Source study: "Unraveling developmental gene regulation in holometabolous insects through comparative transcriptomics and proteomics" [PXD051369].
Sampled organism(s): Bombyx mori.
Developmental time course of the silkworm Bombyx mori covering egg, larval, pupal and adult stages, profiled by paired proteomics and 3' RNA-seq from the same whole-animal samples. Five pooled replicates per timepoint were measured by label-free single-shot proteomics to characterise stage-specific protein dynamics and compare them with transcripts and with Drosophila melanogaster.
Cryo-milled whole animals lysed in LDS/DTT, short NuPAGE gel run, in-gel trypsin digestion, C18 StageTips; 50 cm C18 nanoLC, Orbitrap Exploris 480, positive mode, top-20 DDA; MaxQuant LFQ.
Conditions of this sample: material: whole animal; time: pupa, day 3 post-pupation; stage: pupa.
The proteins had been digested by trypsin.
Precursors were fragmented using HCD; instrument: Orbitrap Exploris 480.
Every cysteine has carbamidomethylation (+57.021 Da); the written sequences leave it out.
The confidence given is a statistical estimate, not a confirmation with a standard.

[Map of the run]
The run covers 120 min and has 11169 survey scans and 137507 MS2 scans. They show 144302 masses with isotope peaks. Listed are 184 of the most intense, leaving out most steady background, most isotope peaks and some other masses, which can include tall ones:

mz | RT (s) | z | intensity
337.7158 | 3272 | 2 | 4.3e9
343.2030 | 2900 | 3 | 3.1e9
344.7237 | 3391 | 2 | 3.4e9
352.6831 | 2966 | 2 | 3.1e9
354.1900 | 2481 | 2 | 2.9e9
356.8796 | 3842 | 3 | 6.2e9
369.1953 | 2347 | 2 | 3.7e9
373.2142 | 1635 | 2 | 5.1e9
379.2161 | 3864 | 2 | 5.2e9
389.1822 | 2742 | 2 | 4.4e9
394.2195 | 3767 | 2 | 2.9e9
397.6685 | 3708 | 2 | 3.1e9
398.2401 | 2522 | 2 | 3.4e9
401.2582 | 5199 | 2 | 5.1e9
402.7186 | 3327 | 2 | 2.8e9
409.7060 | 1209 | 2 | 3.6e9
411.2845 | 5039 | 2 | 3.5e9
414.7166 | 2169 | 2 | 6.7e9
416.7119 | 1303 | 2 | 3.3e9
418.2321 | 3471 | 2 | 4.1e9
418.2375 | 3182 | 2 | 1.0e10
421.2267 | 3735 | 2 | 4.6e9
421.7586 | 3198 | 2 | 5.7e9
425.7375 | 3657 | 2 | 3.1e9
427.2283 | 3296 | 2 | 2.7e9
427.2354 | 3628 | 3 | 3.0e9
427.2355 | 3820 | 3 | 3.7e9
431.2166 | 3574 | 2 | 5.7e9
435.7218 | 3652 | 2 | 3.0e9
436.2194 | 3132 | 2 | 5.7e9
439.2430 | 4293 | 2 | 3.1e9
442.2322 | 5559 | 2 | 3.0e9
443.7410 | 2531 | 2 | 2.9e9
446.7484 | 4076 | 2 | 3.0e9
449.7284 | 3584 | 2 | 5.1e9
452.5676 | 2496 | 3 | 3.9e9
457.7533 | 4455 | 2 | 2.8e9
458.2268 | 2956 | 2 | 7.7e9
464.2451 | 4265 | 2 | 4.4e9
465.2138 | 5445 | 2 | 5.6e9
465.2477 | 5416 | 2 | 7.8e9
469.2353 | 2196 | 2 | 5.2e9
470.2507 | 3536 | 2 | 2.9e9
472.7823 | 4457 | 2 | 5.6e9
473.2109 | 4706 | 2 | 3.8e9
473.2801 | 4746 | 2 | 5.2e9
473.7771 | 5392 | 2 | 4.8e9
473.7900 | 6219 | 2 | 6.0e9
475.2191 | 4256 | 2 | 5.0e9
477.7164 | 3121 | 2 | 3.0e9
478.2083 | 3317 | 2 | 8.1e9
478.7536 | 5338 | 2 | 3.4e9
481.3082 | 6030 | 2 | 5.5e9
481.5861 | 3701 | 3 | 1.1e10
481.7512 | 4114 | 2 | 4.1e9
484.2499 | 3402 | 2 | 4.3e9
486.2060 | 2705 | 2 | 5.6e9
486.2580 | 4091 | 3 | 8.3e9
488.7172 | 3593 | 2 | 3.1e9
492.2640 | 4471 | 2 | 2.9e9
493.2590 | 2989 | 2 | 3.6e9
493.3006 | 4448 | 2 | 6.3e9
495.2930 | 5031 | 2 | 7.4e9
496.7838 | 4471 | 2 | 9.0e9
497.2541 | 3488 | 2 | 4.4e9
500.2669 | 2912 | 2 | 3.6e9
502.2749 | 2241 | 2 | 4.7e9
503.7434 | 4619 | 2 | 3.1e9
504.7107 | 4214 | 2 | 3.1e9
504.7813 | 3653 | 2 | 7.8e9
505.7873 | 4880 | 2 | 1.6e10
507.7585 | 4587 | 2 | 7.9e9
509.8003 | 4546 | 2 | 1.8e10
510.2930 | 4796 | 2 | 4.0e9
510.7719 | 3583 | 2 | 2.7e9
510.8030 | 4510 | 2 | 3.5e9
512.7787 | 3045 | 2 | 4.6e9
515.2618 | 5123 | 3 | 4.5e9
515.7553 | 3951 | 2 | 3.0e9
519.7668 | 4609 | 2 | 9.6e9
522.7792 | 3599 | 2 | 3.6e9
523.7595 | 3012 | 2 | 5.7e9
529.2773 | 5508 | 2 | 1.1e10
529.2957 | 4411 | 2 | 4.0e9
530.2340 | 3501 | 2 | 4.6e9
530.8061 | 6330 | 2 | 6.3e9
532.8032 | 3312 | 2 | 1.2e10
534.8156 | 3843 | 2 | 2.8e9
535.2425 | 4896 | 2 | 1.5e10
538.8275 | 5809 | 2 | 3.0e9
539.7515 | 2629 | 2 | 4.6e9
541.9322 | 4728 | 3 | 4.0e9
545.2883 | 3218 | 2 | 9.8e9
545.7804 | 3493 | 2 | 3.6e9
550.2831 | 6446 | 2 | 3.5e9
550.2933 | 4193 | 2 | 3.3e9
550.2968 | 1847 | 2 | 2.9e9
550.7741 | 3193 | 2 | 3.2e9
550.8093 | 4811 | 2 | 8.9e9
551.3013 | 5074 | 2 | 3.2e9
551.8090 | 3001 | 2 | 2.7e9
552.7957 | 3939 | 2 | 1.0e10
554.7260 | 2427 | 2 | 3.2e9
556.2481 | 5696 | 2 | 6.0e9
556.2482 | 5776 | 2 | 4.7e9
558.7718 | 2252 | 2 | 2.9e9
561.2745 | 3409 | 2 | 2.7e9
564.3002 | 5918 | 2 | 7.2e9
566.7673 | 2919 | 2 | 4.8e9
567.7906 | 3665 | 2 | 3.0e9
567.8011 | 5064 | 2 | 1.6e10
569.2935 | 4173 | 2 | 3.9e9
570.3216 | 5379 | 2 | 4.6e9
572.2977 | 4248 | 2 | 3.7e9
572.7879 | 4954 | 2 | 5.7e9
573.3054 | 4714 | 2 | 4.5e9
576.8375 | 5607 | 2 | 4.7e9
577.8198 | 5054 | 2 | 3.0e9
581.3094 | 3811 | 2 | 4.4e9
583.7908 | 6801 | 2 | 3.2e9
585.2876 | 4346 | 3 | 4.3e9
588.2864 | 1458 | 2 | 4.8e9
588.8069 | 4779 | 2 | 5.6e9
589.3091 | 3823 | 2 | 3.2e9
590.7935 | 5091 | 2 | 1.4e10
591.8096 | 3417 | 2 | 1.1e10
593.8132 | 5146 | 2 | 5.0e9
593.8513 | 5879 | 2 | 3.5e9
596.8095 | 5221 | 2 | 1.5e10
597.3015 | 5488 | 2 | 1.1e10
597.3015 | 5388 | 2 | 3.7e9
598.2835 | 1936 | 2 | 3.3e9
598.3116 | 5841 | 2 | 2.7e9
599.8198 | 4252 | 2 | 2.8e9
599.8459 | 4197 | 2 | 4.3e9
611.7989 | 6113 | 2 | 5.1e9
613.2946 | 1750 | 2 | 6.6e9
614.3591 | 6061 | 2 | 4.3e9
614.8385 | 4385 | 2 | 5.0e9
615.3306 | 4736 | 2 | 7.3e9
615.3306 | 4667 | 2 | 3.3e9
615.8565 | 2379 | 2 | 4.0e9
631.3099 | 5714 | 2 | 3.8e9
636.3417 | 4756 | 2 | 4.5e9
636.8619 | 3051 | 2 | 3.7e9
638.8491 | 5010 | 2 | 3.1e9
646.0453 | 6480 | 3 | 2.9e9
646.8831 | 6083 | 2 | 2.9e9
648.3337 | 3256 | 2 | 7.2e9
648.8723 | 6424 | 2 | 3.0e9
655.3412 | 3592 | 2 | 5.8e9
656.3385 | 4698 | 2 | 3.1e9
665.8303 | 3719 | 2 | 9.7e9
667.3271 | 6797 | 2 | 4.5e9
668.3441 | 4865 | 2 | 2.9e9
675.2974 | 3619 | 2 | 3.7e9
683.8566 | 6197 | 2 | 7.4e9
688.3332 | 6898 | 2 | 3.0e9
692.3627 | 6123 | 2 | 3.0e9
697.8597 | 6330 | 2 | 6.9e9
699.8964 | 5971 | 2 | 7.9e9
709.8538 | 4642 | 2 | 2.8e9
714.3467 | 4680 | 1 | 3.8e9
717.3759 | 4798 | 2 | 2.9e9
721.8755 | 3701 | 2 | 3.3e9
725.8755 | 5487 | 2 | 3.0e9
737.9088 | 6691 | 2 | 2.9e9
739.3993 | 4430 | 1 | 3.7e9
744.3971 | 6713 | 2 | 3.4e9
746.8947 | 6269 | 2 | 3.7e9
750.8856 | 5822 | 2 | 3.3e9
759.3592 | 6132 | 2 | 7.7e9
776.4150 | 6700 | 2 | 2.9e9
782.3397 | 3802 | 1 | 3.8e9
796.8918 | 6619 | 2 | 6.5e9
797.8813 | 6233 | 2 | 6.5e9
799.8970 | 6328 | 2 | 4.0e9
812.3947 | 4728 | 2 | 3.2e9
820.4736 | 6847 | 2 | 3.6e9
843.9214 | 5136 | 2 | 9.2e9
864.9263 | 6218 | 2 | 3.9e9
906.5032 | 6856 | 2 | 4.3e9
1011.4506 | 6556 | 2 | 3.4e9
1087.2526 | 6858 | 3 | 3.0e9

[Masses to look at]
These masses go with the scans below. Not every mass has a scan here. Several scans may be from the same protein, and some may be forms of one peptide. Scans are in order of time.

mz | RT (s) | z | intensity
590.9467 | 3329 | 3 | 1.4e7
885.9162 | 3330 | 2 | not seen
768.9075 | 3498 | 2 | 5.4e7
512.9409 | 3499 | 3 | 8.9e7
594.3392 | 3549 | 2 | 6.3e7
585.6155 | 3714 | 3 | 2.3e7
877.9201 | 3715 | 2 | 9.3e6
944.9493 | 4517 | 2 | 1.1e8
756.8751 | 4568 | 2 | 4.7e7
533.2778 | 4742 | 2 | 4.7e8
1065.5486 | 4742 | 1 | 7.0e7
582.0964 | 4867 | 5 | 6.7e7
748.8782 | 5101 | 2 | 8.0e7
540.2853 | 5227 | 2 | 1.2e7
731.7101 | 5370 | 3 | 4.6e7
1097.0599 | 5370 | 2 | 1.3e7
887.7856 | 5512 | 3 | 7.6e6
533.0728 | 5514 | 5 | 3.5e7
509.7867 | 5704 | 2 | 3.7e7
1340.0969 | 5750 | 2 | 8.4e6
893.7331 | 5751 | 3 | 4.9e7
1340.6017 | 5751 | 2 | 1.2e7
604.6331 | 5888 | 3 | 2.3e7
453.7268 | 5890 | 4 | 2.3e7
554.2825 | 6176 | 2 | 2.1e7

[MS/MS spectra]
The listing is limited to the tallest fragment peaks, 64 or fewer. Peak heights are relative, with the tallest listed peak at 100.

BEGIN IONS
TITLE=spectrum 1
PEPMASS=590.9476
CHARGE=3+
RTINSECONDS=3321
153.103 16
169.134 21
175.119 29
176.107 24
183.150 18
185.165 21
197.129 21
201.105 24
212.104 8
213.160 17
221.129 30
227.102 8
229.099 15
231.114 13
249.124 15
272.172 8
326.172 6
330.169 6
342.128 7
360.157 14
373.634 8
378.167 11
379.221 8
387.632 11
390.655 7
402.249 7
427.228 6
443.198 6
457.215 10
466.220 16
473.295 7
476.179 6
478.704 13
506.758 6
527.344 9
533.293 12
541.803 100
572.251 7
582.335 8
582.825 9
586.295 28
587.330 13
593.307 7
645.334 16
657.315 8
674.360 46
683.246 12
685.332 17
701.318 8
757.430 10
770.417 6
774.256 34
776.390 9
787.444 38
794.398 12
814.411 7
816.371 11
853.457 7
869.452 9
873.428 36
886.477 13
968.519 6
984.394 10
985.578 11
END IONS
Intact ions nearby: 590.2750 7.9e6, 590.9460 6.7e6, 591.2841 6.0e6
Ions assigned: 175.119 [y1 +R]; 402.249 [y3 +VQ]; 587.330 [y5 +NA]; 674.360 [y6 +S]; 787.444 [y7 +L]; 774.256 [b6]; 387.632 [b6²⁺]; 984.394 [b8 +PI]; 770.417 [y7-NH3]; 229.099 [b2-H2O]
Rank 1: VM[Oxidation]DHDCPILSNAVQR, probability 90%

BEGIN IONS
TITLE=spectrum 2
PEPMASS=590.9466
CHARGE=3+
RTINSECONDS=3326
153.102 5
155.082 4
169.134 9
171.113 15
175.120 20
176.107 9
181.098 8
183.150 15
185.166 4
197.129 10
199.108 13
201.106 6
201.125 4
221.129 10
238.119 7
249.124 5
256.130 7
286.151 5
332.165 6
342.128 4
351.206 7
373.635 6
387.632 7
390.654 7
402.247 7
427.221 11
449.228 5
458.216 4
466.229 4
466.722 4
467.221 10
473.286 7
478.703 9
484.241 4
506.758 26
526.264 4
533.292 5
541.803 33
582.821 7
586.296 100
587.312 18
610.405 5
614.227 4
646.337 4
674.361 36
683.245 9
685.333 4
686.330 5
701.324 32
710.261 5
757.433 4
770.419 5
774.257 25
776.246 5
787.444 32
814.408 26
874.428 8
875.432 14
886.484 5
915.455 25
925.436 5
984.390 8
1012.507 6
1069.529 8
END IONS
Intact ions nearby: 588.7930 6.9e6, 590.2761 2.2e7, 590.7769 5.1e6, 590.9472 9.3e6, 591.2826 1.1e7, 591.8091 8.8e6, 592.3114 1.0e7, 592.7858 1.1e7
The same precursor as scan 1 and at about the same time. Recurring here: scan 1's b6, b6²⁺, b8, y1, y3, y6 and y7.
Ions assigned: 175.120 [y1 +R]; 402.247 [y3 +VQ]; 473.286 [y4 +A]; 674.361 [y6 +SN]; 787.444 [y7 +L]; 614.227 [b5]; 774.257 [b6 +C]; 387.632 [b6²⁺]; 984.390 [b8 +PI]; 286.151 [y2-NH3]; 770.419 [y7-NH3]; 710.261 [b6-CH4SO]
Rank 1: VM[Oxidation]DHDCPILSNAVQR, probability 99%

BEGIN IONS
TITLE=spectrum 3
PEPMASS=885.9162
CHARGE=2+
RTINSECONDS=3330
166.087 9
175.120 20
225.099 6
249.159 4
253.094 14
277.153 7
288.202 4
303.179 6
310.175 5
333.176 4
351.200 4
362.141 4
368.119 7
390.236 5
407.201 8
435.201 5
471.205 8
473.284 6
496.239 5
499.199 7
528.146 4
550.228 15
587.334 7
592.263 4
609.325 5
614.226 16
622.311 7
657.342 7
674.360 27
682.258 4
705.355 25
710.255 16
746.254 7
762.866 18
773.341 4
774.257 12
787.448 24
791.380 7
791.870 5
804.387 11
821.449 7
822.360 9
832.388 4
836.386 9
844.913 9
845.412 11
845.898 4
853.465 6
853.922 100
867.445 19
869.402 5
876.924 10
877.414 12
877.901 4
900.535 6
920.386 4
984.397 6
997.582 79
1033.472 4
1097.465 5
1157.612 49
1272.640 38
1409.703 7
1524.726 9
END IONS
The same neutral mass as scan 2, at another charge and at about the same time. Shared peaks include scan 2's b5, b6, b8, y1, y4, y6 and y7.
Ions assigned: 175.120 [y1 +R]; 303.179 [y2 +Q]; 473.284 [y4 +AV]; 587.334 [y5 +N]; 674.360 [y6 +S]; 787.448 [y7 +L]; 900.535 [y8 +I]; 997.582 [y9 +P]; 1157.612 [y10 +C]; 1272.640 [y11 +D]; 1409.703 [y12 +H]; 705.355 [y12²⁺]; 1524.726 [y13 +D]; 762.866 [y13²⁺]; 836.386 [y14²⁺ +M[Oxidation]]; 362.141 [b3 +VM[Oxidation]D]; 499.199 [b4 +H]; 614.226 [b5 +D]; 774.257 [b6 +C]; 984.397 [b8 +PI]; 657.342 [y6-NH3]; 804.387 [y14-CH4SO²⁺]; 435.201 [b4-CH4SO]; 550.228 [b5-CH4SO]; 710.255 [b6-CH4SO]; 471.205 [a4]; 853.922 [p-CH4SO²⁺]; 876.924 [p-H2O²⁺]; 877.414 [p-NH3²⁺]; 225.099 [int DH-CO]; 253.094 [int DH]; 368.119 [int DHD]
Rank 1: VM[Oxidation]DHDCPILSNAVQR, probability 99%

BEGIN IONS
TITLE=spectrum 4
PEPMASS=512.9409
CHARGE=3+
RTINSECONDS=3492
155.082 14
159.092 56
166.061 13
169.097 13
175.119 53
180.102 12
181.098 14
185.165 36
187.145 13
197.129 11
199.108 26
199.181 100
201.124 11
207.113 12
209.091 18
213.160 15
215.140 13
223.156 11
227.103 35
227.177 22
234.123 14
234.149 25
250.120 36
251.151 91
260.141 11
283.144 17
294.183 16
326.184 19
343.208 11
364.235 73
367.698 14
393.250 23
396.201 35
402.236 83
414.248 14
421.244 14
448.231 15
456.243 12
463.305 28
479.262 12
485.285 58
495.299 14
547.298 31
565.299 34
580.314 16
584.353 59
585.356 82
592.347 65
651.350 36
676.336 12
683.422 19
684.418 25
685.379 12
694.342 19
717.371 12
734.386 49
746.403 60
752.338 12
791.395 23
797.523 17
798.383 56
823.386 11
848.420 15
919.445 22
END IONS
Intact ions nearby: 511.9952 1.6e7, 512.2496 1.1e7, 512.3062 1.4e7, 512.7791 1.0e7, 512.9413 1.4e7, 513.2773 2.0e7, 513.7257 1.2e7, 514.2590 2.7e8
Ions assigned: 402.236 [y4]; 565.299 [y5 +Y]; 694.342 [y6 +E]; 791.395 [y7 +P]; 396.201 [y7²⁺]; 848.420 [y8 +G]; 251.151 [b2 +LH]; 364.235 [b3 +I]; 463.305 [b4 +V]; 592.347 [b5 +E]; 676.336 [y6-H2O]; 223.156 [a2]; 479.262 [int HIVE]
Rank 1: LHIVEPGPEYPASK, probability 99%

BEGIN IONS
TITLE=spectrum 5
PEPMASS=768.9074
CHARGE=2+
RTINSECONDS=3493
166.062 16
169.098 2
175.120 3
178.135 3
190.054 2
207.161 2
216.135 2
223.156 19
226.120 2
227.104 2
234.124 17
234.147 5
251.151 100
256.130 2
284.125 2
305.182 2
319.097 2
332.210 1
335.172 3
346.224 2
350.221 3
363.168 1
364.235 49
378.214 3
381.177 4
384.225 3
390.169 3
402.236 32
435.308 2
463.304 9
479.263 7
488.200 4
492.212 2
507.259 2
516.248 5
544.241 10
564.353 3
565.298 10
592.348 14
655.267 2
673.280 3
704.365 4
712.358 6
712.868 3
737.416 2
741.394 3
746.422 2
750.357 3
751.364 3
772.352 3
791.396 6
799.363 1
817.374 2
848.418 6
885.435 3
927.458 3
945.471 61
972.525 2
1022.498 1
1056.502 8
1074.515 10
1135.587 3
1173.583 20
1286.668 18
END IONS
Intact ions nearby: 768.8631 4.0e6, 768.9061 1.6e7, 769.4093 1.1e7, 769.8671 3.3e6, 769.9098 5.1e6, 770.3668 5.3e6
Same neutral mass as scan 4, in a different charge state and at about the same time. Shared peaks include that scan's b2, b3, b4, b5, y4, y5, y7 and y8.
Ions assigned: 234.147 [y2 +SK]; 305.182 [y3 +A]; 402.236 [y4 +P]; 565.298 [y5 +Y]; 791.396 [y7 +PE]; 848.418 [y8 +G]; 945.471 [y9 +P]; 1074.515 [y10 +E]; 1173.583 [y11 +V]; 1286.668 [y12 +I]; 251.151 [b2 +LH]; 364.235 [b3 +I]; 463.304 [b4 +V]; 592.348 [b5 +E]; 746.422 [b7 +PG]; 972.525 [b9 +PE]; 1135.587 [b10 +Y]; 216.135 [y2-H2O]; 384.225 [y4-H2O]; 927.458 [y9-H2O]; 1056.502 [y10-H2O]; 346.224 [b3-H2O]; 223.156 [a2]; 435.308 [a4]; 564.353 [a5]; 169.098 [int PA]; 227.104 [int EP]; 256.130 [int PAS]; 284.125 [int EPG]; 350.221 [int HIV]; 381.177 [int EPGP]; 390.169 [int PEY]; 479.263 [int HIVE]; 544.241 [int PGPEY]
Rank 1: LHIVEPGPEYPASK, probability 99%

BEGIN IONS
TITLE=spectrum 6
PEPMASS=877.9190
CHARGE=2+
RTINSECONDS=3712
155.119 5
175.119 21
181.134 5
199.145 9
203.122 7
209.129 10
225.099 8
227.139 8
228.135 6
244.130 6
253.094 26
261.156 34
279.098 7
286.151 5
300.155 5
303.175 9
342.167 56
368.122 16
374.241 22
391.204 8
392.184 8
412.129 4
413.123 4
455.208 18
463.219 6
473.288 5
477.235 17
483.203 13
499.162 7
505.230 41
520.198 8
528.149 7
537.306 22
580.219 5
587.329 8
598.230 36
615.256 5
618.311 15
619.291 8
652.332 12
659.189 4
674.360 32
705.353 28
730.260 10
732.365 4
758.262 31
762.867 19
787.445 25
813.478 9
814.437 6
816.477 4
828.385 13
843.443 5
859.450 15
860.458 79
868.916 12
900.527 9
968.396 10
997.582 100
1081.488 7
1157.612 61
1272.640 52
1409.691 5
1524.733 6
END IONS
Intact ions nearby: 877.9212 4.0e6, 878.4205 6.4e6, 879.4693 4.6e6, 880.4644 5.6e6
Relative to scan 3, the neutral mass is about 15.99 Da lighter. Shared peaks include that scan's y8, y9, y10, y11, y12, y12²⁺, y13 and y13²⁺. Shifted by that mass, divided by the ion's charge: that scan's b4 to 483.203, b5 to 598.230, b6 to 758.262, b8 to 968.396, y14²⁺ to 828.385.
Ions assigned: 175.119 [y1 +R]; 303.175 [y2 +Q]; 473.288 [y4 +AV]; 587.329 [y5 +N]; 674.360 [y6 +S]; 787.445 [y7 +L]; 900.527 [y8 +I]; 997.582 [y9 +P]; 1157.612 [y10 +C]; 1272.640 [y11 +D]; 1409.691 [y12 +H]; 705.353 [y12²⁺]; 1524.733 [y13 +D]; 762.867 [y13²⁺]; 828.385 [y14²⁺ +M]; 483.203 [b4]; 598.230 [b5 +D]; 758.262 [b6 +C]; 968.396 [b8 +PI]; 1081.488 [b9 +L]; 286.151 [y2-NH3]; 580.219 [b5-H2O]; 203.122 [a2]; 455.208 [a4]; 868.916 [p-H2O²⁺]; 225.099 [int DH-CO]; 228.135 [int VQ]; 253.094 [int DH]; 368.122 [int DHD]; 413.123 [int HDC]; 499.162 [int MDHD]; 528.149 [int DHDC]
Rank 1: VMDHDCPILSNAVQR, probability 99%

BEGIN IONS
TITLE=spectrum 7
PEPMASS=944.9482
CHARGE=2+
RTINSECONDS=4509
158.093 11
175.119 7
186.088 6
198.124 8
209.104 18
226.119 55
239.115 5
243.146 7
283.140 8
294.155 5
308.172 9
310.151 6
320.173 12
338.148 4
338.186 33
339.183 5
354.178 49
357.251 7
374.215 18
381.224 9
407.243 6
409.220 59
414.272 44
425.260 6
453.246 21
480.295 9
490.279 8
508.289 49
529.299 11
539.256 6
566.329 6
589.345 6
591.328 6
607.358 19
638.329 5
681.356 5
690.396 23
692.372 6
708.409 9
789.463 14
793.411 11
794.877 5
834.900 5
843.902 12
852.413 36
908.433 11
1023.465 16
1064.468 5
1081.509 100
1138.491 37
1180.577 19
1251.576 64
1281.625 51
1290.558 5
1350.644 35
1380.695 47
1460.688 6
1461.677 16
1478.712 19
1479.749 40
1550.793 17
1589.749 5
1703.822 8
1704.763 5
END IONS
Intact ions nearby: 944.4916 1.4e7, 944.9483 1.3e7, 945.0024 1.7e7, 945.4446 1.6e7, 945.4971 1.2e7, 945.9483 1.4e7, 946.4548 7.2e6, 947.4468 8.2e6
Ions assigned: 357.251 [y3 +PLK]; 414.272 [y4 +G]; 529.299 [y5 +D]; 793.411 [y7 +TY]; 908.433 [y8 +D]; 1023.465 [y9 +D]; 1138.491 [y10 +D]; 1251.576 [y11 +L]; 1350.644 [y12 +V]; 1478.712 [y13 +Q]; 1703.822 [y15 +PQ]; 852.413 [y15²⁺]; 186.088 [b2 +NA]; 283.140 [b3 +P]; 539.256 [b5 +QQ]; 638.329 [b6 +V]; 1460.688 [y13-H2O]; 1461.677 [y13-NH3]; 1589.749 [y14-NH3]; 794.877 [y14-H2O²⁺]; 843.902 [y15-NH3²⁺]; 158.093 [a2]; 354.178 [int PQQ]; 453.246 [int PQQV]; 566.329 [int PQQVL]; 681.356 [int PQQVLD]
Rank 1: NAPQQVLDDDTYDGPLK, probability 99%

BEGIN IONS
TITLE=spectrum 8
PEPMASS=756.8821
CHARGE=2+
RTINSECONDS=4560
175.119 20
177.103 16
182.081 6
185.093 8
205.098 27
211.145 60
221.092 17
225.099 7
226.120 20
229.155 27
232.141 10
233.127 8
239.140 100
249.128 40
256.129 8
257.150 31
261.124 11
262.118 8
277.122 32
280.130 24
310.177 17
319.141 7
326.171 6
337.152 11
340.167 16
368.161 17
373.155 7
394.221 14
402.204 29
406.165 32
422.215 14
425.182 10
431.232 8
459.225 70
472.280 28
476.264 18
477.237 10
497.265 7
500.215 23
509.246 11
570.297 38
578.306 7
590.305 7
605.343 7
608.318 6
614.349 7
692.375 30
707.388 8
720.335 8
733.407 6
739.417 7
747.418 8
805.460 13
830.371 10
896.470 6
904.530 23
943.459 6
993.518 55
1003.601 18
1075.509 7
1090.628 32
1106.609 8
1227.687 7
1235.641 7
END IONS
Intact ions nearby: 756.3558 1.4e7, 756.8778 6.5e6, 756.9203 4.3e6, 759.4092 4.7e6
Ions assigned: -
Rank 1: unassigned

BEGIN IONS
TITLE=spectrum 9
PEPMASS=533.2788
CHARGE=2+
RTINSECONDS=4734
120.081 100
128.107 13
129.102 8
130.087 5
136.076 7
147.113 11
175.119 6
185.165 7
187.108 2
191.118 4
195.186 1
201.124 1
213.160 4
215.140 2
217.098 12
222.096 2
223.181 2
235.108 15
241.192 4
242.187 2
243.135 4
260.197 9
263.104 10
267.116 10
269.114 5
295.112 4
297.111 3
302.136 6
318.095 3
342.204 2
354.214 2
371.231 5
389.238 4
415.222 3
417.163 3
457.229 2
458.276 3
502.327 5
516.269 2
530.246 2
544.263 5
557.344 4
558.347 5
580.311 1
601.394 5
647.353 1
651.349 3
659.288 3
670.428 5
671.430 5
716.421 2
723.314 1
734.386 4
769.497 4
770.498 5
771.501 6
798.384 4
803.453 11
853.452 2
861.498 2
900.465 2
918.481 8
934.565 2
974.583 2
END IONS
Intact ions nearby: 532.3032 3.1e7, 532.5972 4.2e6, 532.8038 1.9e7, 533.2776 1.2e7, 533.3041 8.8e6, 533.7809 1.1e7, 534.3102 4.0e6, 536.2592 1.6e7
Ions assigned: 147.113 [y1 +K]; 260.197 [y2 +I]; 389.238 [y3 +E]; 502.327 [y4 +L]; 601.394 [y5 +V]; 716.421 [y6 +D]; 803.453 [y7 +S]; 918.481 [y8 +D]; 263.104 [b2 +FD]; 129.102 [y1-H2O]; 130.087 [y1-NH3]; 242.187 [y2-H2O]; 371.231 [y3-H2O]; 900.465 [y8-H2O]; 235.108 [a2]; 185.165 [int VL-CO]; 213.160 [int VL]; 215.140 [int LE-CO]; 243.135 [int LE]; 302.136 [int SDV]; 318.095 [int DSD]; 342.204 [int VLE]; 415.222 [int SDVL]; 417.163 [int DSDV]; 457.229 [int DVLE]; 120.081 [imm F]
Rank 1: FDSDVLEIK, probability 99%

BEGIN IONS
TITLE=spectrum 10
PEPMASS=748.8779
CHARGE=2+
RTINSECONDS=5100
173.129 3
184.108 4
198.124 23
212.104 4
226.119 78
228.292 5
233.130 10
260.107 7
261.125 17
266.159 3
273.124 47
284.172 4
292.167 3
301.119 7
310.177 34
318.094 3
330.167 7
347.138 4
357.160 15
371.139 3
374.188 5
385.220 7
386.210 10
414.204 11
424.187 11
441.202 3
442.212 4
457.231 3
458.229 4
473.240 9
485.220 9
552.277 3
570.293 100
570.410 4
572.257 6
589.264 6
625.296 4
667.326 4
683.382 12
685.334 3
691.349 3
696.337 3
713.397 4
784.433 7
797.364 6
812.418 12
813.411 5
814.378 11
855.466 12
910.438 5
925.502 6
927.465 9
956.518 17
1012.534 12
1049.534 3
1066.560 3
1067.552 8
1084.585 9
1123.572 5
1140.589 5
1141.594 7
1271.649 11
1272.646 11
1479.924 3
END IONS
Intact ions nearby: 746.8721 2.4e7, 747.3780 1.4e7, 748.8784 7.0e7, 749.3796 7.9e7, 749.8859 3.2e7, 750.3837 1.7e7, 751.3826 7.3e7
Ions assigned: 310.177 [y2 +YK]; 473.240 [y3 +Y]; 570.293 [y4 +P]; 683.382 [y5 +I]; 812.418 [y6 +E]; 925.502 [y7 +I]; 1012.534 [y8 +S]; 1140.589 [y9 +Q]; 1271.649 [y10 +M]; 226.119 [b2 +PQ]; 357.160 [b3 +M]; 485.220 [b4 +Q]; 572.257 [b5 +S]; 685.334 [b6 +I]; 814.378 [b7 +E]; 927.465 [b8 +I]; 292.167 [y2-H2O]; 1123.572 [y9-NH3]; 691.349 [y11-H2O²⁺]; 667.326 [b6-H2O]; 797.364 [b7-NH3]; 910.438 [b8-NH3]; 198.124 [a2]; 233.130 [int PY-CO]; 260.107 [int QM]; 261.125 [int PY]; 330.167 [int SIE]; 347.138 [int MQS]; 424.187 [int PYY]; 458.229 [int QSIE]; 1141.594 [y9 isotope]; 1272.646 [y10 isotope]
Rank 1: PQMQSIEIPYYK, probability 99%

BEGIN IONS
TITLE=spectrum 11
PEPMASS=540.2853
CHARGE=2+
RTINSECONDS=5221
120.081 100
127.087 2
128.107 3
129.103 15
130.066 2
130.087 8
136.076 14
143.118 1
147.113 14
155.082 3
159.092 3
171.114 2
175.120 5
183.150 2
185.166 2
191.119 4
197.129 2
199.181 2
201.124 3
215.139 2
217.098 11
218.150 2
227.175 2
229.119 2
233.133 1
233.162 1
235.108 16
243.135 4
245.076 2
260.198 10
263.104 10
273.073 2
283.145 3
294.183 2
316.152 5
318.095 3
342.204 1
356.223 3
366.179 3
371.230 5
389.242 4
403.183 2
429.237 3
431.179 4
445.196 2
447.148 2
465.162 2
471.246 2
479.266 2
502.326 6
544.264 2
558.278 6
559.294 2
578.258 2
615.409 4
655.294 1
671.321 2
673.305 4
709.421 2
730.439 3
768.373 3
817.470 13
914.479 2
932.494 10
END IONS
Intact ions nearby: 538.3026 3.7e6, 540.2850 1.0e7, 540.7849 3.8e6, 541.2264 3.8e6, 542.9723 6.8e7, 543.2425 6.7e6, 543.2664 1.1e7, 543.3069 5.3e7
Ions assigned: 147.113 [y1 +K]; 260.198 [y2 +I]; 389.242 [y3 +E]; 502.326 [y4 +L]; 615.409 [y5 +I]; 730.439 [y6 +D]; 817.470 [y7 +S]; 932.494 [y8 +D]; 263.104 [b2 +FD]; 465.162 [b4 +SD]; 129.103 [y1-H2O]; 130.087 [y1-NH3]; 371.230 [y3-H2O]; 914.479 [y8-H2O]; 447.148 [b4-H2O]; 235.108 [a2]; 199.181 [int IL-CO]; 201.124 [int DI-CO]; 215.139 [int LE-CO]; 227.175 [int IL]; 229.119 [int DI]; 243.135 [int LE]; 316.152 [int SDI]; 318.095 [int DSD]; 342.204 [int DIL]; 429.237 [int SDIL]; 431.179 [int DSDI]; 471.246 [int DILE]; 120.081 [imm F]
Rank 1: FDSDILEIK, probability 99%

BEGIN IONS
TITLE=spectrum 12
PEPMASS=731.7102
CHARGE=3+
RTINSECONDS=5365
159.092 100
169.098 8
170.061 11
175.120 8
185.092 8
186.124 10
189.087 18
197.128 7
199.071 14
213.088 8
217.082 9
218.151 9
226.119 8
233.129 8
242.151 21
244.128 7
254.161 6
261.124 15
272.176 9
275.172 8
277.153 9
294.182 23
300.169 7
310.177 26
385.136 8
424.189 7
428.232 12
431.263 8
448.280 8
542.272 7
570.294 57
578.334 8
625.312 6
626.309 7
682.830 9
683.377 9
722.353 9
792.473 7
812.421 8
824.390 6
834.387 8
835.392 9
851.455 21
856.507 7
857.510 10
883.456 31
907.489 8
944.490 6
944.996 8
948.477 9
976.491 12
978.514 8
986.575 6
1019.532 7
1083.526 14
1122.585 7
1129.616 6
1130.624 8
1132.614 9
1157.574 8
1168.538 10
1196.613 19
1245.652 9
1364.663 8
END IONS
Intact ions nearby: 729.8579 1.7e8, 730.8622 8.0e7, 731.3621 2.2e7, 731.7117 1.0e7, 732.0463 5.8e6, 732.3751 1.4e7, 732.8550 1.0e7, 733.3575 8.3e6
Against scan 10, this peptide measures about 696.37 Da heavier. The peaks in common include that scan's y2, y4, y5 and y6.
Ions assigned: 310.177 [y2 +YK]; 570.294 [y4 +PY]; 683.377 [y5 +I]; 812.421 [y6 +E]; 883.456 [y14²⁺]; 976.491 [y15²⁺ +W]; 242.151 [b3 +GAI]; 428.232 [b4 +W]; 907.489 [y7-H2O]; 1122.585 [y9-H2O]; 851.455 [y14-CH4SO²⁺]; 944.490 [y15-CH4SO²⁺]; 626.309 [b11-NH3²⁺]; 226.119 [int PQ]; 233.129 [int PY-CO]; 254.161 [int PR]; 261.124 [int PY]; 272.176 [int IW-CO]; 300.169 [int IW]; 424.189 [int PYY]; 159.092 [imm W]; 944.996 [y15-CH4SO²⁺ isotope]
Rank 1: GAIWPRPQM[Oxidation]QSIEIPYYK, probability 90%

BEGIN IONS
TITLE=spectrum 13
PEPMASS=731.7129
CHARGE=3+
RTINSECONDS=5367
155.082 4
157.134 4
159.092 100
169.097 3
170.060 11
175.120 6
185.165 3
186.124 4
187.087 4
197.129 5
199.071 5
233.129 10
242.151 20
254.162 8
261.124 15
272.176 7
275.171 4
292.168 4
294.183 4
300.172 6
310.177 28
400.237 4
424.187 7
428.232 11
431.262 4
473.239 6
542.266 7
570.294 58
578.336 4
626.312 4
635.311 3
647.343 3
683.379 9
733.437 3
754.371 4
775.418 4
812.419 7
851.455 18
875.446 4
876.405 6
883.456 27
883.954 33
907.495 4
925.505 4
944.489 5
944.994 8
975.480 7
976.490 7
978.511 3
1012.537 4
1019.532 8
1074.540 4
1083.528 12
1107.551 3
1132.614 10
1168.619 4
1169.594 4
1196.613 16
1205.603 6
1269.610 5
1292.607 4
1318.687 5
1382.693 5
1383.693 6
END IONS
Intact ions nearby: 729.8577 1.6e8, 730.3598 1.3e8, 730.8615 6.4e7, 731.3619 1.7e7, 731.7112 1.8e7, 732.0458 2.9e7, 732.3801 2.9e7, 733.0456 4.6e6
Same precursor as scan 12 and at about the same time. Recurring here: scan 12's b3, b4, y2, y4, y5, y6, y14²⁺ and y15²⁺.
Ions assigned: 310.177 [y2 +YK]; 473.239 [y3 +Y]; 570.294 [y4 +P]; 683.379 [y5 +I]; 812.419 [y6 +E]; 925.505 [y7 +I]; 1012.537 [y8 +S]; 883.456 [y14²⁺]; 976.490 [y15²⁺ +W]; 242.151 [b3 +GAI]; 428.232 [b4 +W]; 292.168 [y2-H2O]; 907.495 [y7-H2O]; 1269.610 [y10-H2O]; 635.311 [y10-H2O²⁺]; 851.455 [y14-CH4SO²⁺]; 944.489 [y15-CH4SO²⁺]; 400.237 [a4]; 233.129 [int PY-CO]; 254.162 [int PR]; 261.124 [int PY]; 272.176 [int IW-CO]; 300.172 [int IW]; 424.187 [int PYY]; 626.312 [int PRPQM[Oxidation]]; 754.371 [int PRPQM[Oxidation]Q]; 159.092 [imm W]; 883.954 [y14²⁺ isotope]; 944.994 [y15-CH4SO²⁺ isotope]
Rank 1: GAIWPRPQM[Oxidation]QSIEIPYYK, probability 99%

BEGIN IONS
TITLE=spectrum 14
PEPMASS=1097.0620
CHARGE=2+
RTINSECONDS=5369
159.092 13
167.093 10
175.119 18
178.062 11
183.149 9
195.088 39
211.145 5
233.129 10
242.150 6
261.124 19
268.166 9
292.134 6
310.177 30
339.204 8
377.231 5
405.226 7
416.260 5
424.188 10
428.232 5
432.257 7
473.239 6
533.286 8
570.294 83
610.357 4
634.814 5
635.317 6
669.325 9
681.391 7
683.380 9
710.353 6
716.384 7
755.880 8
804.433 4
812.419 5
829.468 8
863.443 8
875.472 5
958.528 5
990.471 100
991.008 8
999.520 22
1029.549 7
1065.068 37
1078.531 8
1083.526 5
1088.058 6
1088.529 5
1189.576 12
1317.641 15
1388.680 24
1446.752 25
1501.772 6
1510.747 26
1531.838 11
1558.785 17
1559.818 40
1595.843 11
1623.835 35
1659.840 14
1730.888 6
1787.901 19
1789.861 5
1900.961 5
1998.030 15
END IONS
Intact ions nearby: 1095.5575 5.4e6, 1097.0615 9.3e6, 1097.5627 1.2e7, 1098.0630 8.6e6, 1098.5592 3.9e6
The same neutral mass as scan 12, in a different charge state and at about the same time. Recurring here: that scan's b3, b4, y2, y4, y5 and y6.
Ions assigned: 310.177 [y2 +YK]; 473.239 [y3 +Y]; 570.294 [y4 +P]; 683.380 [y5 +I]; 812.419 [y6 +E]; 242.150 [b3 +GAI]; 428.232 [b4 +W]; 681.391 [b6 +PR]; 634.814 [b11²⁺]; 1510.747 [b13 +IE]; 755.880 [b13²⁺]; 1623.835 [b14 +I]; 635.317 [y10-H2O²⁺]; 1446.752 [b13-CH4SO]; 1595.843 [a14]; 1065.068 [p-CH4SO²⁺]; 1088.058 [p-H2O²⁺]; 424.188 [int PYY]; 159.092 [imm W]
Rank 1: GAIWPRPQM[Oxidation]QSIEIPYYK, probability 99%
Likely also present: GHPLGATGLAQCAELNWQLR (2+, m/z 1096.56): 175.119 [y1]; 195.088 [b2]; 405.226 [b4]; 416.260 [y3]; 533.286 [b6]; 716.384 [y5]; 804.433 [b9]; 829.468 [y6]; 875.472 [b10]; 1029.549 [y8]; 1189.576 [y9]; 1317.641 [y10]; 1388.680 [y11]; 1558.785 [y13]; 1659.840 [y14]; 1998.030 [y18]

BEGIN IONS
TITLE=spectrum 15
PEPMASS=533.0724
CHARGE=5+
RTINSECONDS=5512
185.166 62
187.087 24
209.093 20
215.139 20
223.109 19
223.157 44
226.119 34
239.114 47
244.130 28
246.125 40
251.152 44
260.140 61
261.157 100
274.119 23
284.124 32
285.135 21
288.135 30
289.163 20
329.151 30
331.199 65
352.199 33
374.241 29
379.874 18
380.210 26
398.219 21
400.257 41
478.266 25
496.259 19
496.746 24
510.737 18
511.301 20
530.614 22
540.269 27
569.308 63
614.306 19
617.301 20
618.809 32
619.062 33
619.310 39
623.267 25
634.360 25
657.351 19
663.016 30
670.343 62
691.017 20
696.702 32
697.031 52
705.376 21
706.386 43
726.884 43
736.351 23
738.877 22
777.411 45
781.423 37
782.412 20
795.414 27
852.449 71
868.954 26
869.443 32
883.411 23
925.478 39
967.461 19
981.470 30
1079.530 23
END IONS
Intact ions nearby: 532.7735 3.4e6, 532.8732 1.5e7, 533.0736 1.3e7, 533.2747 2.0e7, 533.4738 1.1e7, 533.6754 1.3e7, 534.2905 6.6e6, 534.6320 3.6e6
Ions assigned: 261.157 [y2 +NK]; 374.241 [y3 +I]; 511.301 [y4 +H]; 569.308 [y9²⁺]; 379.874 [y9³⁺]; 670.343 [y11²⁺ +SD]; 726.884 [y12²⁺ +L]; 795.414 [y13²⁺ +H]; 530.614 [y13³⁺]; 868.954 [y14²⁺ +F]; 663.016 [y16³⁺ +HL]; 696.702 [y17³⁺ +T]; 244.130 [y2-NH3]; 352.199 [int THL]; 398.219 [int HLF]; 380.210 [y9³⁺ isotope]; 697.031 [y17³⁺ isotope]
Rank 1: GLESWTHLFHLSDNRDQLHINK picked at isotope +1, probability 99%

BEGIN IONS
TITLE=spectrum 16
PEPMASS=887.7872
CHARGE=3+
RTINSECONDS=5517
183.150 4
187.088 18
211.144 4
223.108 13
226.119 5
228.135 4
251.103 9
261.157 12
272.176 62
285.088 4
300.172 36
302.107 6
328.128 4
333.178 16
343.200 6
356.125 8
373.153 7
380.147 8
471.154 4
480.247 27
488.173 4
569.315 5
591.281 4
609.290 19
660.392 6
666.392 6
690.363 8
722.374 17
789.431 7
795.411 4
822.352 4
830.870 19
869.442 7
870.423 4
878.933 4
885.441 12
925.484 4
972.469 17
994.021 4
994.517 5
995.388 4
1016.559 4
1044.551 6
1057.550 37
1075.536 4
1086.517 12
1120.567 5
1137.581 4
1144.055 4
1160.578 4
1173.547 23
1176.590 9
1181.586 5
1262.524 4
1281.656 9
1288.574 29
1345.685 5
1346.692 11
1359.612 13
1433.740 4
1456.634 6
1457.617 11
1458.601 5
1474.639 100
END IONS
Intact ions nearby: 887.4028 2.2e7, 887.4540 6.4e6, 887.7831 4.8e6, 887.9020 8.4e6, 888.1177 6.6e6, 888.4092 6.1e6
Ions assigned: 261.157 [y2 +NK]; 569.315 [y9²⁺]; 795.411 [y13²⁺]; 925.484 [y15²⁺ +LF]; 994.021 [y16²⁺ +H]; 1044.551 [y17²⁺ +T]; 1137.581 [y18²⁺ +W]; 1075.536 [b18²⁺]; 1144.055 [b19²⁺ +H]; 1120.567 [y9-NH3]; 994.517 [y16²⁺ isotope]
Rank 1: GLESWTHLFHLSDNRDQLHINK picked at isotope +1, probability 90%

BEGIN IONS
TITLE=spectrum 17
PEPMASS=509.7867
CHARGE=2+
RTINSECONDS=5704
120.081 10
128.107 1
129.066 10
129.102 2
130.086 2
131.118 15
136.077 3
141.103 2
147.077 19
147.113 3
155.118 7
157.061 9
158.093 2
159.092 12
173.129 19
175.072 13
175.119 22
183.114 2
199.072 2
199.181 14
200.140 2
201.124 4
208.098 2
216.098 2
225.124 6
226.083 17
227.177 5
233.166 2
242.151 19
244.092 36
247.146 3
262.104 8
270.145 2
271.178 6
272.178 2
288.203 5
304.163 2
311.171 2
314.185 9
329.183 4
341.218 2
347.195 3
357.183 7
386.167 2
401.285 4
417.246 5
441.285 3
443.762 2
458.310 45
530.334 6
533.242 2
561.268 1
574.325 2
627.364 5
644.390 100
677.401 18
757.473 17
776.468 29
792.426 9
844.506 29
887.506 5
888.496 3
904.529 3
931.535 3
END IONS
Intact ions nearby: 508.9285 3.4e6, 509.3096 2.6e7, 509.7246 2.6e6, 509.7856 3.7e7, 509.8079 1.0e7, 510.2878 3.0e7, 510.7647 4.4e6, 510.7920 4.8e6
Ions assigned: 175.119 [y1 +R]; 288.203 [y2 +L]; 401.285 [y3 +I]; 458.310 [y4 +G]; 644.390 [y5 +W]; 757.473 [y6 +I]; 844.506 [y7 +S]; 931.535 [y8 +S]; 175.072 [b2 +SS]; 262.104 [b3 +S]; 561.268 [b5 +IW]; 158.093 [y1-NH3]; 271.178 [y2-NH3]; 441.285 [y4-NH3]; 627.364 [y5-NH3]; 314.185 [y5-NH3²⁺]; 157.061 [b2-H2O]; 244.092 [b3-H2O]; 147.077 [a2]; 173.129 [int SI-CO]; 183.114 [int SI-H2O]; 199.181 [int IL-CO]; 201.124 [int SI]; 227.177 [int IL]; 159.092 [imm W]
Rank 1: SSSIWGILR, probability 99%
Likely also present: LQVFLLER (2+, m/z 509.31): 242.151 [b2]; 304.163 [y2]; 341.218 [b3]; 417.246 [y3]; 530.334 [y4]; 677.401 [y5]; 776.468 [y6]; 904.529 [y7]

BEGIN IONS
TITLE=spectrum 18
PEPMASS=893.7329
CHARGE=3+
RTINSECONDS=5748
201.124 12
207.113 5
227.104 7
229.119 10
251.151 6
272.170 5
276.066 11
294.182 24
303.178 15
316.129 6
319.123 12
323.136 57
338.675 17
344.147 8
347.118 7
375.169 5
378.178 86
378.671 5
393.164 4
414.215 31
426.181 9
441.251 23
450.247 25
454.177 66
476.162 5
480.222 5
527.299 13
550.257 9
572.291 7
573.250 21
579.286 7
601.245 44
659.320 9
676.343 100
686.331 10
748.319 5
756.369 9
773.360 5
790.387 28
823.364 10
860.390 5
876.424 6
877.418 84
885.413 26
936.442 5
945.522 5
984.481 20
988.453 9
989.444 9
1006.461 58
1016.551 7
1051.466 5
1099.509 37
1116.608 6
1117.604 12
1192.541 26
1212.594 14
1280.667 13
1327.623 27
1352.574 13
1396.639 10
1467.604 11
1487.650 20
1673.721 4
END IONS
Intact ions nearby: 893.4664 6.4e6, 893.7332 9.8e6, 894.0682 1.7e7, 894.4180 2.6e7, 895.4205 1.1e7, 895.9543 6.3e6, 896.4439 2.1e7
Ions assigned: 303.178 [y2 +QR]; 450.247 [y3 +F]; 579.286 [y4 +E]; 676.343 [y5 +P]; 338.675 [y5²⁺]; 790.387 [y6 +N]; 877.418 [y7 +S]; 1006.461 [y8 +E]; 1192.541 [y9 +W]; 1352.574 [y10 +C]; 1467.604 [y11 +D]; 414.215 [b3 +YIH]; 527.299 [b4 +I]; 756.369 [b7 +GGD]; 885.413 [b8 +E]; 984.481 [b9 +V]; 1099.509 [b10 +D]; 550.257 [b10²⁺]; 1212.594 [b11 +L]; 1327.623 [b12 +D]; 1487.650 [b13 +C]; 1673.721 [b14 +W]; 659.320 [y5-NH3]; 773.360 [y6-NH3]; 860.390 [y7-NH3]; 988.453 [y8-H2O]; 989.444 [y8-NH3]; 201.124 [int EV-CO]; 227.104 [int PE]; 229.119 [int EV]; 251.151 [int IH]; 276.066 [int DC]; 316.129 [int WE]; 319.123 [int CW-CO]; 344.147 [int DEV]; 347.118 [int CW]; 476.162 [int CWE]
Rank 1: YIHIGGDEVDLDCWESNPEFQR, probability 99%

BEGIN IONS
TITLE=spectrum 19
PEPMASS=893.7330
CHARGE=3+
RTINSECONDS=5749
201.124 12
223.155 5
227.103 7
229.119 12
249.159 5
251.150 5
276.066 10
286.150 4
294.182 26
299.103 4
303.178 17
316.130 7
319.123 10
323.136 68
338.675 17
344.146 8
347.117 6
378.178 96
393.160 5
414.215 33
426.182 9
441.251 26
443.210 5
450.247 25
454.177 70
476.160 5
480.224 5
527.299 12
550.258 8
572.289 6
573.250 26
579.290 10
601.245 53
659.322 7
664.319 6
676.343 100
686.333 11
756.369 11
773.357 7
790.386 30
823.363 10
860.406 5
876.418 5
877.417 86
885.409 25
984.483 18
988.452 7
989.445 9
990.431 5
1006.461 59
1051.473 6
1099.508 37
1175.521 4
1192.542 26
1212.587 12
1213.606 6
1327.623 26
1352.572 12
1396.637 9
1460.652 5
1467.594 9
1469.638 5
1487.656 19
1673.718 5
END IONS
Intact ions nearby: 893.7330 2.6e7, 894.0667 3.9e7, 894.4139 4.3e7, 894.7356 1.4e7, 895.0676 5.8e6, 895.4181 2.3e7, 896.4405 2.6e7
The same precursor as scan 18 and at about the same time. Shared peaks include scan 18's y5, y5²⁺, y6, y7, y8, y9, y10 and y11.
Ions assigned: 303.178 [y2 +QR]; 450.247 [y3 +F]; 579.290 [y4 +E]; 676.343 [y5 +P]; 338.675 [y5²⁺]; 790.386 [y6 +N]; 877.417 [y7 +S]; 1006.461 [y8 +E]; 1192.542 [y9 +W]; 1352.572 [y10 +C]; 1467.594 [y11 +D]; 414.215 [b3 +YIH]; 527.299 [b4 +I]; 756.369 [b7 +GGD]; 885.409 [b8 +E]; 443.210 [b8²⁺]; 984.483 [b9 +V]; 1099.508 [b10 +D]; 550.258 [b10²⁺]; 1212.587 [b11 +L]; 1327.623 [b12 +D]; 664.319 [b12²⁺]; 1487.656 [b13 +C]; 1673.718 [b14 +W]; 286.150 [y2-NH3]; 659.322 [y5-NH3]; 773.357 [y6-NH3]; 988.452 [y8-H2O]; 1175.521 [y9-NH3]; 1469.638 [b13-H2O]; 249.159 [a2]; 201.124 [int EV-CO]; 223.155 [int IH-CO]; 227.103 [int PE]; 229.119 [int EV]; 251.150 [int IH]; 276.066 [int DC]; 316.130 [int WE]; 319.123 [int CW-CO]; 344.146 [int DEV]; 347.117 [int CW]; 476.160 [int CWE]
Rank 1: YIHIGGDEVDLDCWESNPEFQR, probability 99%

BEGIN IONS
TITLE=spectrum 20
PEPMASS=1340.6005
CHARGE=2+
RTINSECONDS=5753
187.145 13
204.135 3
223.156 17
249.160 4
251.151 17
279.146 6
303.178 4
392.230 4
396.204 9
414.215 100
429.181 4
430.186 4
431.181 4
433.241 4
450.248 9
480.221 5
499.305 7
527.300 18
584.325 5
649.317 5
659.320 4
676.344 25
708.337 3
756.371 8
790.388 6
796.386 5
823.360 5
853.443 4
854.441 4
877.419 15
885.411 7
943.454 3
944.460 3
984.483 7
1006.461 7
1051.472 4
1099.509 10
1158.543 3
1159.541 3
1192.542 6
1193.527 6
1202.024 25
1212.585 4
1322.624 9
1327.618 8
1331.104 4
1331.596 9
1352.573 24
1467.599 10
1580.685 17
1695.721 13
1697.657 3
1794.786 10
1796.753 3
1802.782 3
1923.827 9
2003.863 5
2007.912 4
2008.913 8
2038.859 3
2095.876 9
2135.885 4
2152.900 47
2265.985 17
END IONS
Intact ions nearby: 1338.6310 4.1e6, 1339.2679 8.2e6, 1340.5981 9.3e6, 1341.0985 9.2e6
Ions assigned: 303.178 [y2 +QR]; 450.248 [y3 +F]; 676.344 [y5 +PE]; 790.388 [y6 +N]; 877.419 [y7 +S]; 1006.461 [y8 +E]; 1192.542 [y9 +W]; 1352.573 [y10 +C]; 1467.599 [y11 +D]; 1580.685 [y12 +L]; 1695.721 [y13 +D]; 1794.786 [y14 +V]; 1923.827 [y15 +E]; 2038.859 [y16 +D]; 2095.876 [y17 +G]; 2152.900 [y18 +G]; 2265.985 [y19 +I]; 1202.024 [y20²⁺ +H]; 414.215 [b3 +YIH]; 527.300 [b4 +I]; 584.325 [b5 +G]; 756.371 [b7 +GD]; 885.411 [b8 +E]; 984.483 [b9 +V]; 1099.509 [b10 +D]; 1212.585 [b11 +L]; 1327.618 [b12 +D]; 1802.782 [b15 +CWE]; 2003.863 [b17 +SN]; 659.320 [y5-NH3]; 2135.885 [y18-NH3]; 396.204 [b3-H2O]; 249.160 [a2]; 499.305 [a4]; 1331.104 [p-H2O²⁺]; 1331.596 [p-NH3²⁺]; 223.156 [int IH-CO]; 251.151 [int IH]
Rank 1: YIHIGGDEVDLDCWESNPEFQR picked at isotope +1, probability 99%

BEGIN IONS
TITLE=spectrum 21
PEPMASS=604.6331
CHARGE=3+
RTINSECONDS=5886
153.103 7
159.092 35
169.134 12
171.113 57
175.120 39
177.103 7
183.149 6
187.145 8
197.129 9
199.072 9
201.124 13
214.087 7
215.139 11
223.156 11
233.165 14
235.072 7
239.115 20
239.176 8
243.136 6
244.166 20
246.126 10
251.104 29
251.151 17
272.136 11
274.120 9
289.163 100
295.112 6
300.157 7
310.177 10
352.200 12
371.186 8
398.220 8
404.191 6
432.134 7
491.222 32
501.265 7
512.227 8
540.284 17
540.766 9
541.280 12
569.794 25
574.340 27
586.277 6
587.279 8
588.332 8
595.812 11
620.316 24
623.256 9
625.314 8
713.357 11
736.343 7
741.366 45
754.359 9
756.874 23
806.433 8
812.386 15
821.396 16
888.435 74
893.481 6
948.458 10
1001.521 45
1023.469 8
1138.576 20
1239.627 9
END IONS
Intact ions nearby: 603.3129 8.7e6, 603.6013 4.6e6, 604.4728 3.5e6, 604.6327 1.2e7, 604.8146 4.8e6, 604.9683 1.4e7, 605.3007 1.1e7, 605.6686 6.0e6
Ions assigned: 175.120 [y1 +R]; 289.163 [y2 +N]; 404.191 [y3 +D]; 491.222 [y4 +S]; 741.366 [y6 +HL]; 371.186 [y6²⁺]; 888.435 [y7 +F]; 1001.521 [y8 +L]; 501.265 [y8²⁺]; 1138.576 [y9 +H]; 569.794 [y9²⁺]; 1239.627 [y10 +T]; 620.316 [y10²⁺]; 713.357 [y11²⁺ +W]; 756.874 [y12²⁺ +S]; 821.396 [y13²⁺ +E]; 171.113 [b2 +GL]; 300.157 [b3 +E]; 272.136 [y2-NH3]; 587.279 [y5-NH3]; 812.386 [y13-H2O²⁺]; 153.103 [b2-H2O]; 201.124 [int LS]; 215.139 [int LE-CO]; 223.156 [int HL-CO]; 239.115 [int TH]; 243.136 [int LE]; 246.126 [int SW-CO]; 251.151 [int HL]; 274.120 [int SW]; 352.200 [int THL]; 398.220 [int HLF]; 512.227 [int SWTH]; 159.092 [imm W]
Rank 1: GLESWTHLFHLSDNR, probability 99%

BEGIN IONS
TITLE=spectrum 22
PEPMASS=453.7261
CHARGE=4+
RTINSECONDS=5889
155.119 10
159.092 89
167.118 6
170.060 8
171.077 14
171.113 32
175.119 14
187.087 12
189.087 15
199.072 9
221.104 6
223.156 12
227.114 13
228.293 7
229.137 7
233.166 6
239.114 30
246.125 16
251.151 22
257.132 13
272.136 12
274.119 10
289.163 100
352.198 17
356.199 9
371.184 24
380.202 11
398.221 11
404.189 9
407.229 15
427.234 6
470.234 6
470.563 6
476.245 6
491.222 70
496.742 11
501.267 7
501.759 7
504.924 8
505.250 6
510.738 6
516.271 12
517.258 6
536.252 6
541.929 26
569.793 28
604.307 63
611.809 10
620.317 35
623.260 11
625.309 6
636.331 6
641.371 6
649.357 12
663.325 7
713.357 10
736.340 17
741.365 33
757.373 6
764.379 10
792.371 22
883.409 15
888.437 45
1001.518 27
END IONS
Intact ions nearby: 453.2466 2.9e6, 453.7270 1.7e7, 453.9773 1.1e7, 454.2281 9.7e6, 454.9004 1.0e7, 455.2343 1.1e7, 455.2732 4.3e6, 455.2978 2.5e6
Same neutral mass as scan 21, in a different charge state and at about the same time. Shared peaks include that scan's y6, y6²⁺, y7, y8, y8²⁺, y9²⁺, y10²⁺ and y11²⁺.
Ions assigned: 175.119 [y1 +R]; 289.163 [y2 +N]; 404.189 [y3 +D]; 491.222 [y4 +S]; 604.307 [y5 +L]; 741.365 [y6 +H]; 371.184 [y6²⁺]; 888.437 [y7 +F]; 1001.518 [y8 +L]; 501.267 [y8²⁺]; 569.793 [y9²⁺ +H]; 380.202 [y9³⁺]; 620.317 [y10²⁺ +T]; 713.357 [y11²⁺ +W]; 171.113 [b2 +GL]; 272.136 [y2-NH3]; 611.809 [y10-NH3²⁺]; 221.104 [int TH-H2O]; 223.156 [int HL-CO]; 239.114 [int TH]; 246.125 [int SW-CO]; 251.151 [int HL]; 274.119 [int SW]; 352.198 [int THL]; 398.221 [int HLF]; 159.092 [imm W]
Rank 1: GLESWTHLFHLSDNR, probability 99%

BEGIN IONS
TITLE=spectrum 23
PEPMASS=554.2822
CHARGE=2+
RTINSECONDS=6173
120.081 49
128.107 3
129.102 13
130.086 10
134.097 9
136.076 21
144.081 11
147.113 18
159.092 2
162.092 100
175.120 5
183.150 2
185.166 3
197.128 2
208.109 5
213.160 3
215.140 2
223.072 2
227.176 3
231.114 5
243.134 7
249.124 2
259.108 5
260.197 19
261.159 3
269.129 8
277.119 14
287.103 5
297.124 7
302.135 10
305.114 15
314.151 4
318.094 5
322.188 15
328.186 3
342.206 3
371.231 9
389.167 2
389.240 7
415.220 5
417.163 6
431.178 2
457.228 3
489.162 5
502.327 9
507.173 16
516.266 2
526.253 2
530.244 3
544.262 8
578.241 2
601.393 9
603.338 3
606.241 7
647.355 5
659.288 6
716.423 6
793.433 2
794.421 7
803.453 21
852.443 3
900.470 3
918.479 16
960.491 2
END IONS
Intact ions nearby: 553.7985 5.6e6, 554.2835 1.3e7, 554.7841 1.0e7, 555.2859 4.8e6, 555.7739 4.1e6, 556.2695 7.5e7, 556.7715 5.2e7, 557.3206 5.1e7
Relative to scan 9, this peptide measures about 42.01 Da heavier. Shared peaks include scan 9's y1, y2, y3, y4, y5, y6, y7 and y8. Moved by the same mass: scan 9's b2 to 305.114.
Ions assigned: 147.113 [y1 +K]; 260.197 [y2 +I]; 389.240 [y3 +E]; 502.327 [y4 +L]; 601.393 [y5 +V]; 716.423 [y6 +D]; 803.453 [y7 +S]; 918.479 [y8 +D]; 305.114 [b2 +[Acetyl]-FD]; 507.173 [b4 +SD]; 606.241 [b5 +V]; 129.102 [y1-H2O]; 130.086 [y1-NH3]; 371.231 [y3-H2O]; 900.470 [y8-H2O]; 287.103 [b2-H2O]; 489.162 [b4-H2O]; 162.092 [a1]; 277.119 [a2]; 185.166 [int VL-CO]; 213.160 [int VL]; 215.140 [int LE-CO]; 243.134 [int LE]; 302.135 [int SDV]; 318.094 [int DSD]; 328.186 [int DVL]; 415.220 [int SDVL]; 417.163 [int DSDV]; 457.228 [int DVLE]; 120.081 [imm F]
Rank 1: [Acetyl]-FDSDVLEIK, probability 90%

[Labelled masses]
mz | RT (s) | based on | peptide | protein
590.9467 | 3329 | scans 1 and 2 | VM[Oxidation]DHDCPILSNAVQR | BmGlcNAcase2
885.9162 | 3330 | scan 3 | VM[Oxidation]DHDCPILSNAVQR | BmGlcNAcase2
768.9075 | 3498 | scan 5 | LHIVEPGPEYPASK | BmGlcNAcase2
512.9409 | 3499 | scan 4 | LHIVEPGPEYPASK | BmGlcNAcase2
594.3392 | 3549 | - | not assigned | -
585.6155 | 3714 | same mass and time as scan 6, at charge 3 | VMDHDCPILSNAVQR | BmGlcNAcase2
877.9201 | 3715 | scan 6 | VMDHDCPILSNAVQR | BmGlcNAcase2
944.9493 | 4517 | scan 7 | NAPQQVLDDDTYDGPLK | BmGlcNAcase2
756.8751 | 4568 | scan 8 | not assigned | -
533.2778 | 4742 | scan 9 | FDSDVLEIK | BmGlcNAcase2
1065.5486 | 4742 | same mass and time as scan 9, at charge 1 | FDSDVLEIK | BmGlcNAcase2
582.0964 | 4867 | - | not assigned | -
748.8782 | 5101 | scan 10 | PQMQSIEIPYYK | BmGlcNAcase2
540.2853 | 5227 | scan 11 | FDSDILEIK | a variant or close relative of BmGlcNAcase2
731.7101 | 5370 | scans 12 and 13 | GAIWPRPQM[Oxidation]QSIEIPYYK | BmGlcNAcase2
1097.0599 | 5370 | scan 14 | GAIWPRPQM[Oxidation]QSIEIPYYK | BmGlcNAcase2
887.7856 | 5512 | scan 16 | GLESWTHLFHLSDNRDQLHINK picked at isotope +1 | BmGlcNAcase2
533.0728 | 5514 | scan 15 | GLESWTHLFHLSDNRDQLHINK picked at isotope +1 | BmGlcNAcase2
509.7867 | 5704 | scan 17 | SSSIWGILR | BmGlcNAcase2
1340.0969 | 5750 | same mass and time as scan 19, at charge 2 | YIHIGGDEVDLDCWESNPEFQR | a variant or close relative of BmGlcNAcase2
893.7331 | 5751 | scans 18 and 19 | YIHIGGDEVDLDCWESNPEFQR | a variant or close relative of BmGlcNAcase2
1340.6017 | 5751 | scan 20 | YIHIGGDEVDLDCWESNPEFQR picked at isotope +1 | a variant or close relative of BmGlcNAcase2
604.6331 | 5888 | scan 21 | GLESWTHLFHLSDNR | BmGlcNAcase2
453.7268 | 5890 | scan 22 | GLESWTHLFHLSDNR | BmGlcNAcase2
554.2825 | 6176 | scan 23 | [Acetyl]-FDSDVLEIK | BmGlcNAcase2

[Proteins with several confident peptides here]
- Scans 1, 2, 3, 4, 5, 6, 7, 9, 10, 11, 12, 13, 14, 15, 16, 17, 18, 19, 20, 21, 22 and 23: 11 peptides of Beta-hexosaminidase (BmGlcNAcase2, A4PHN7) or of its close relatives.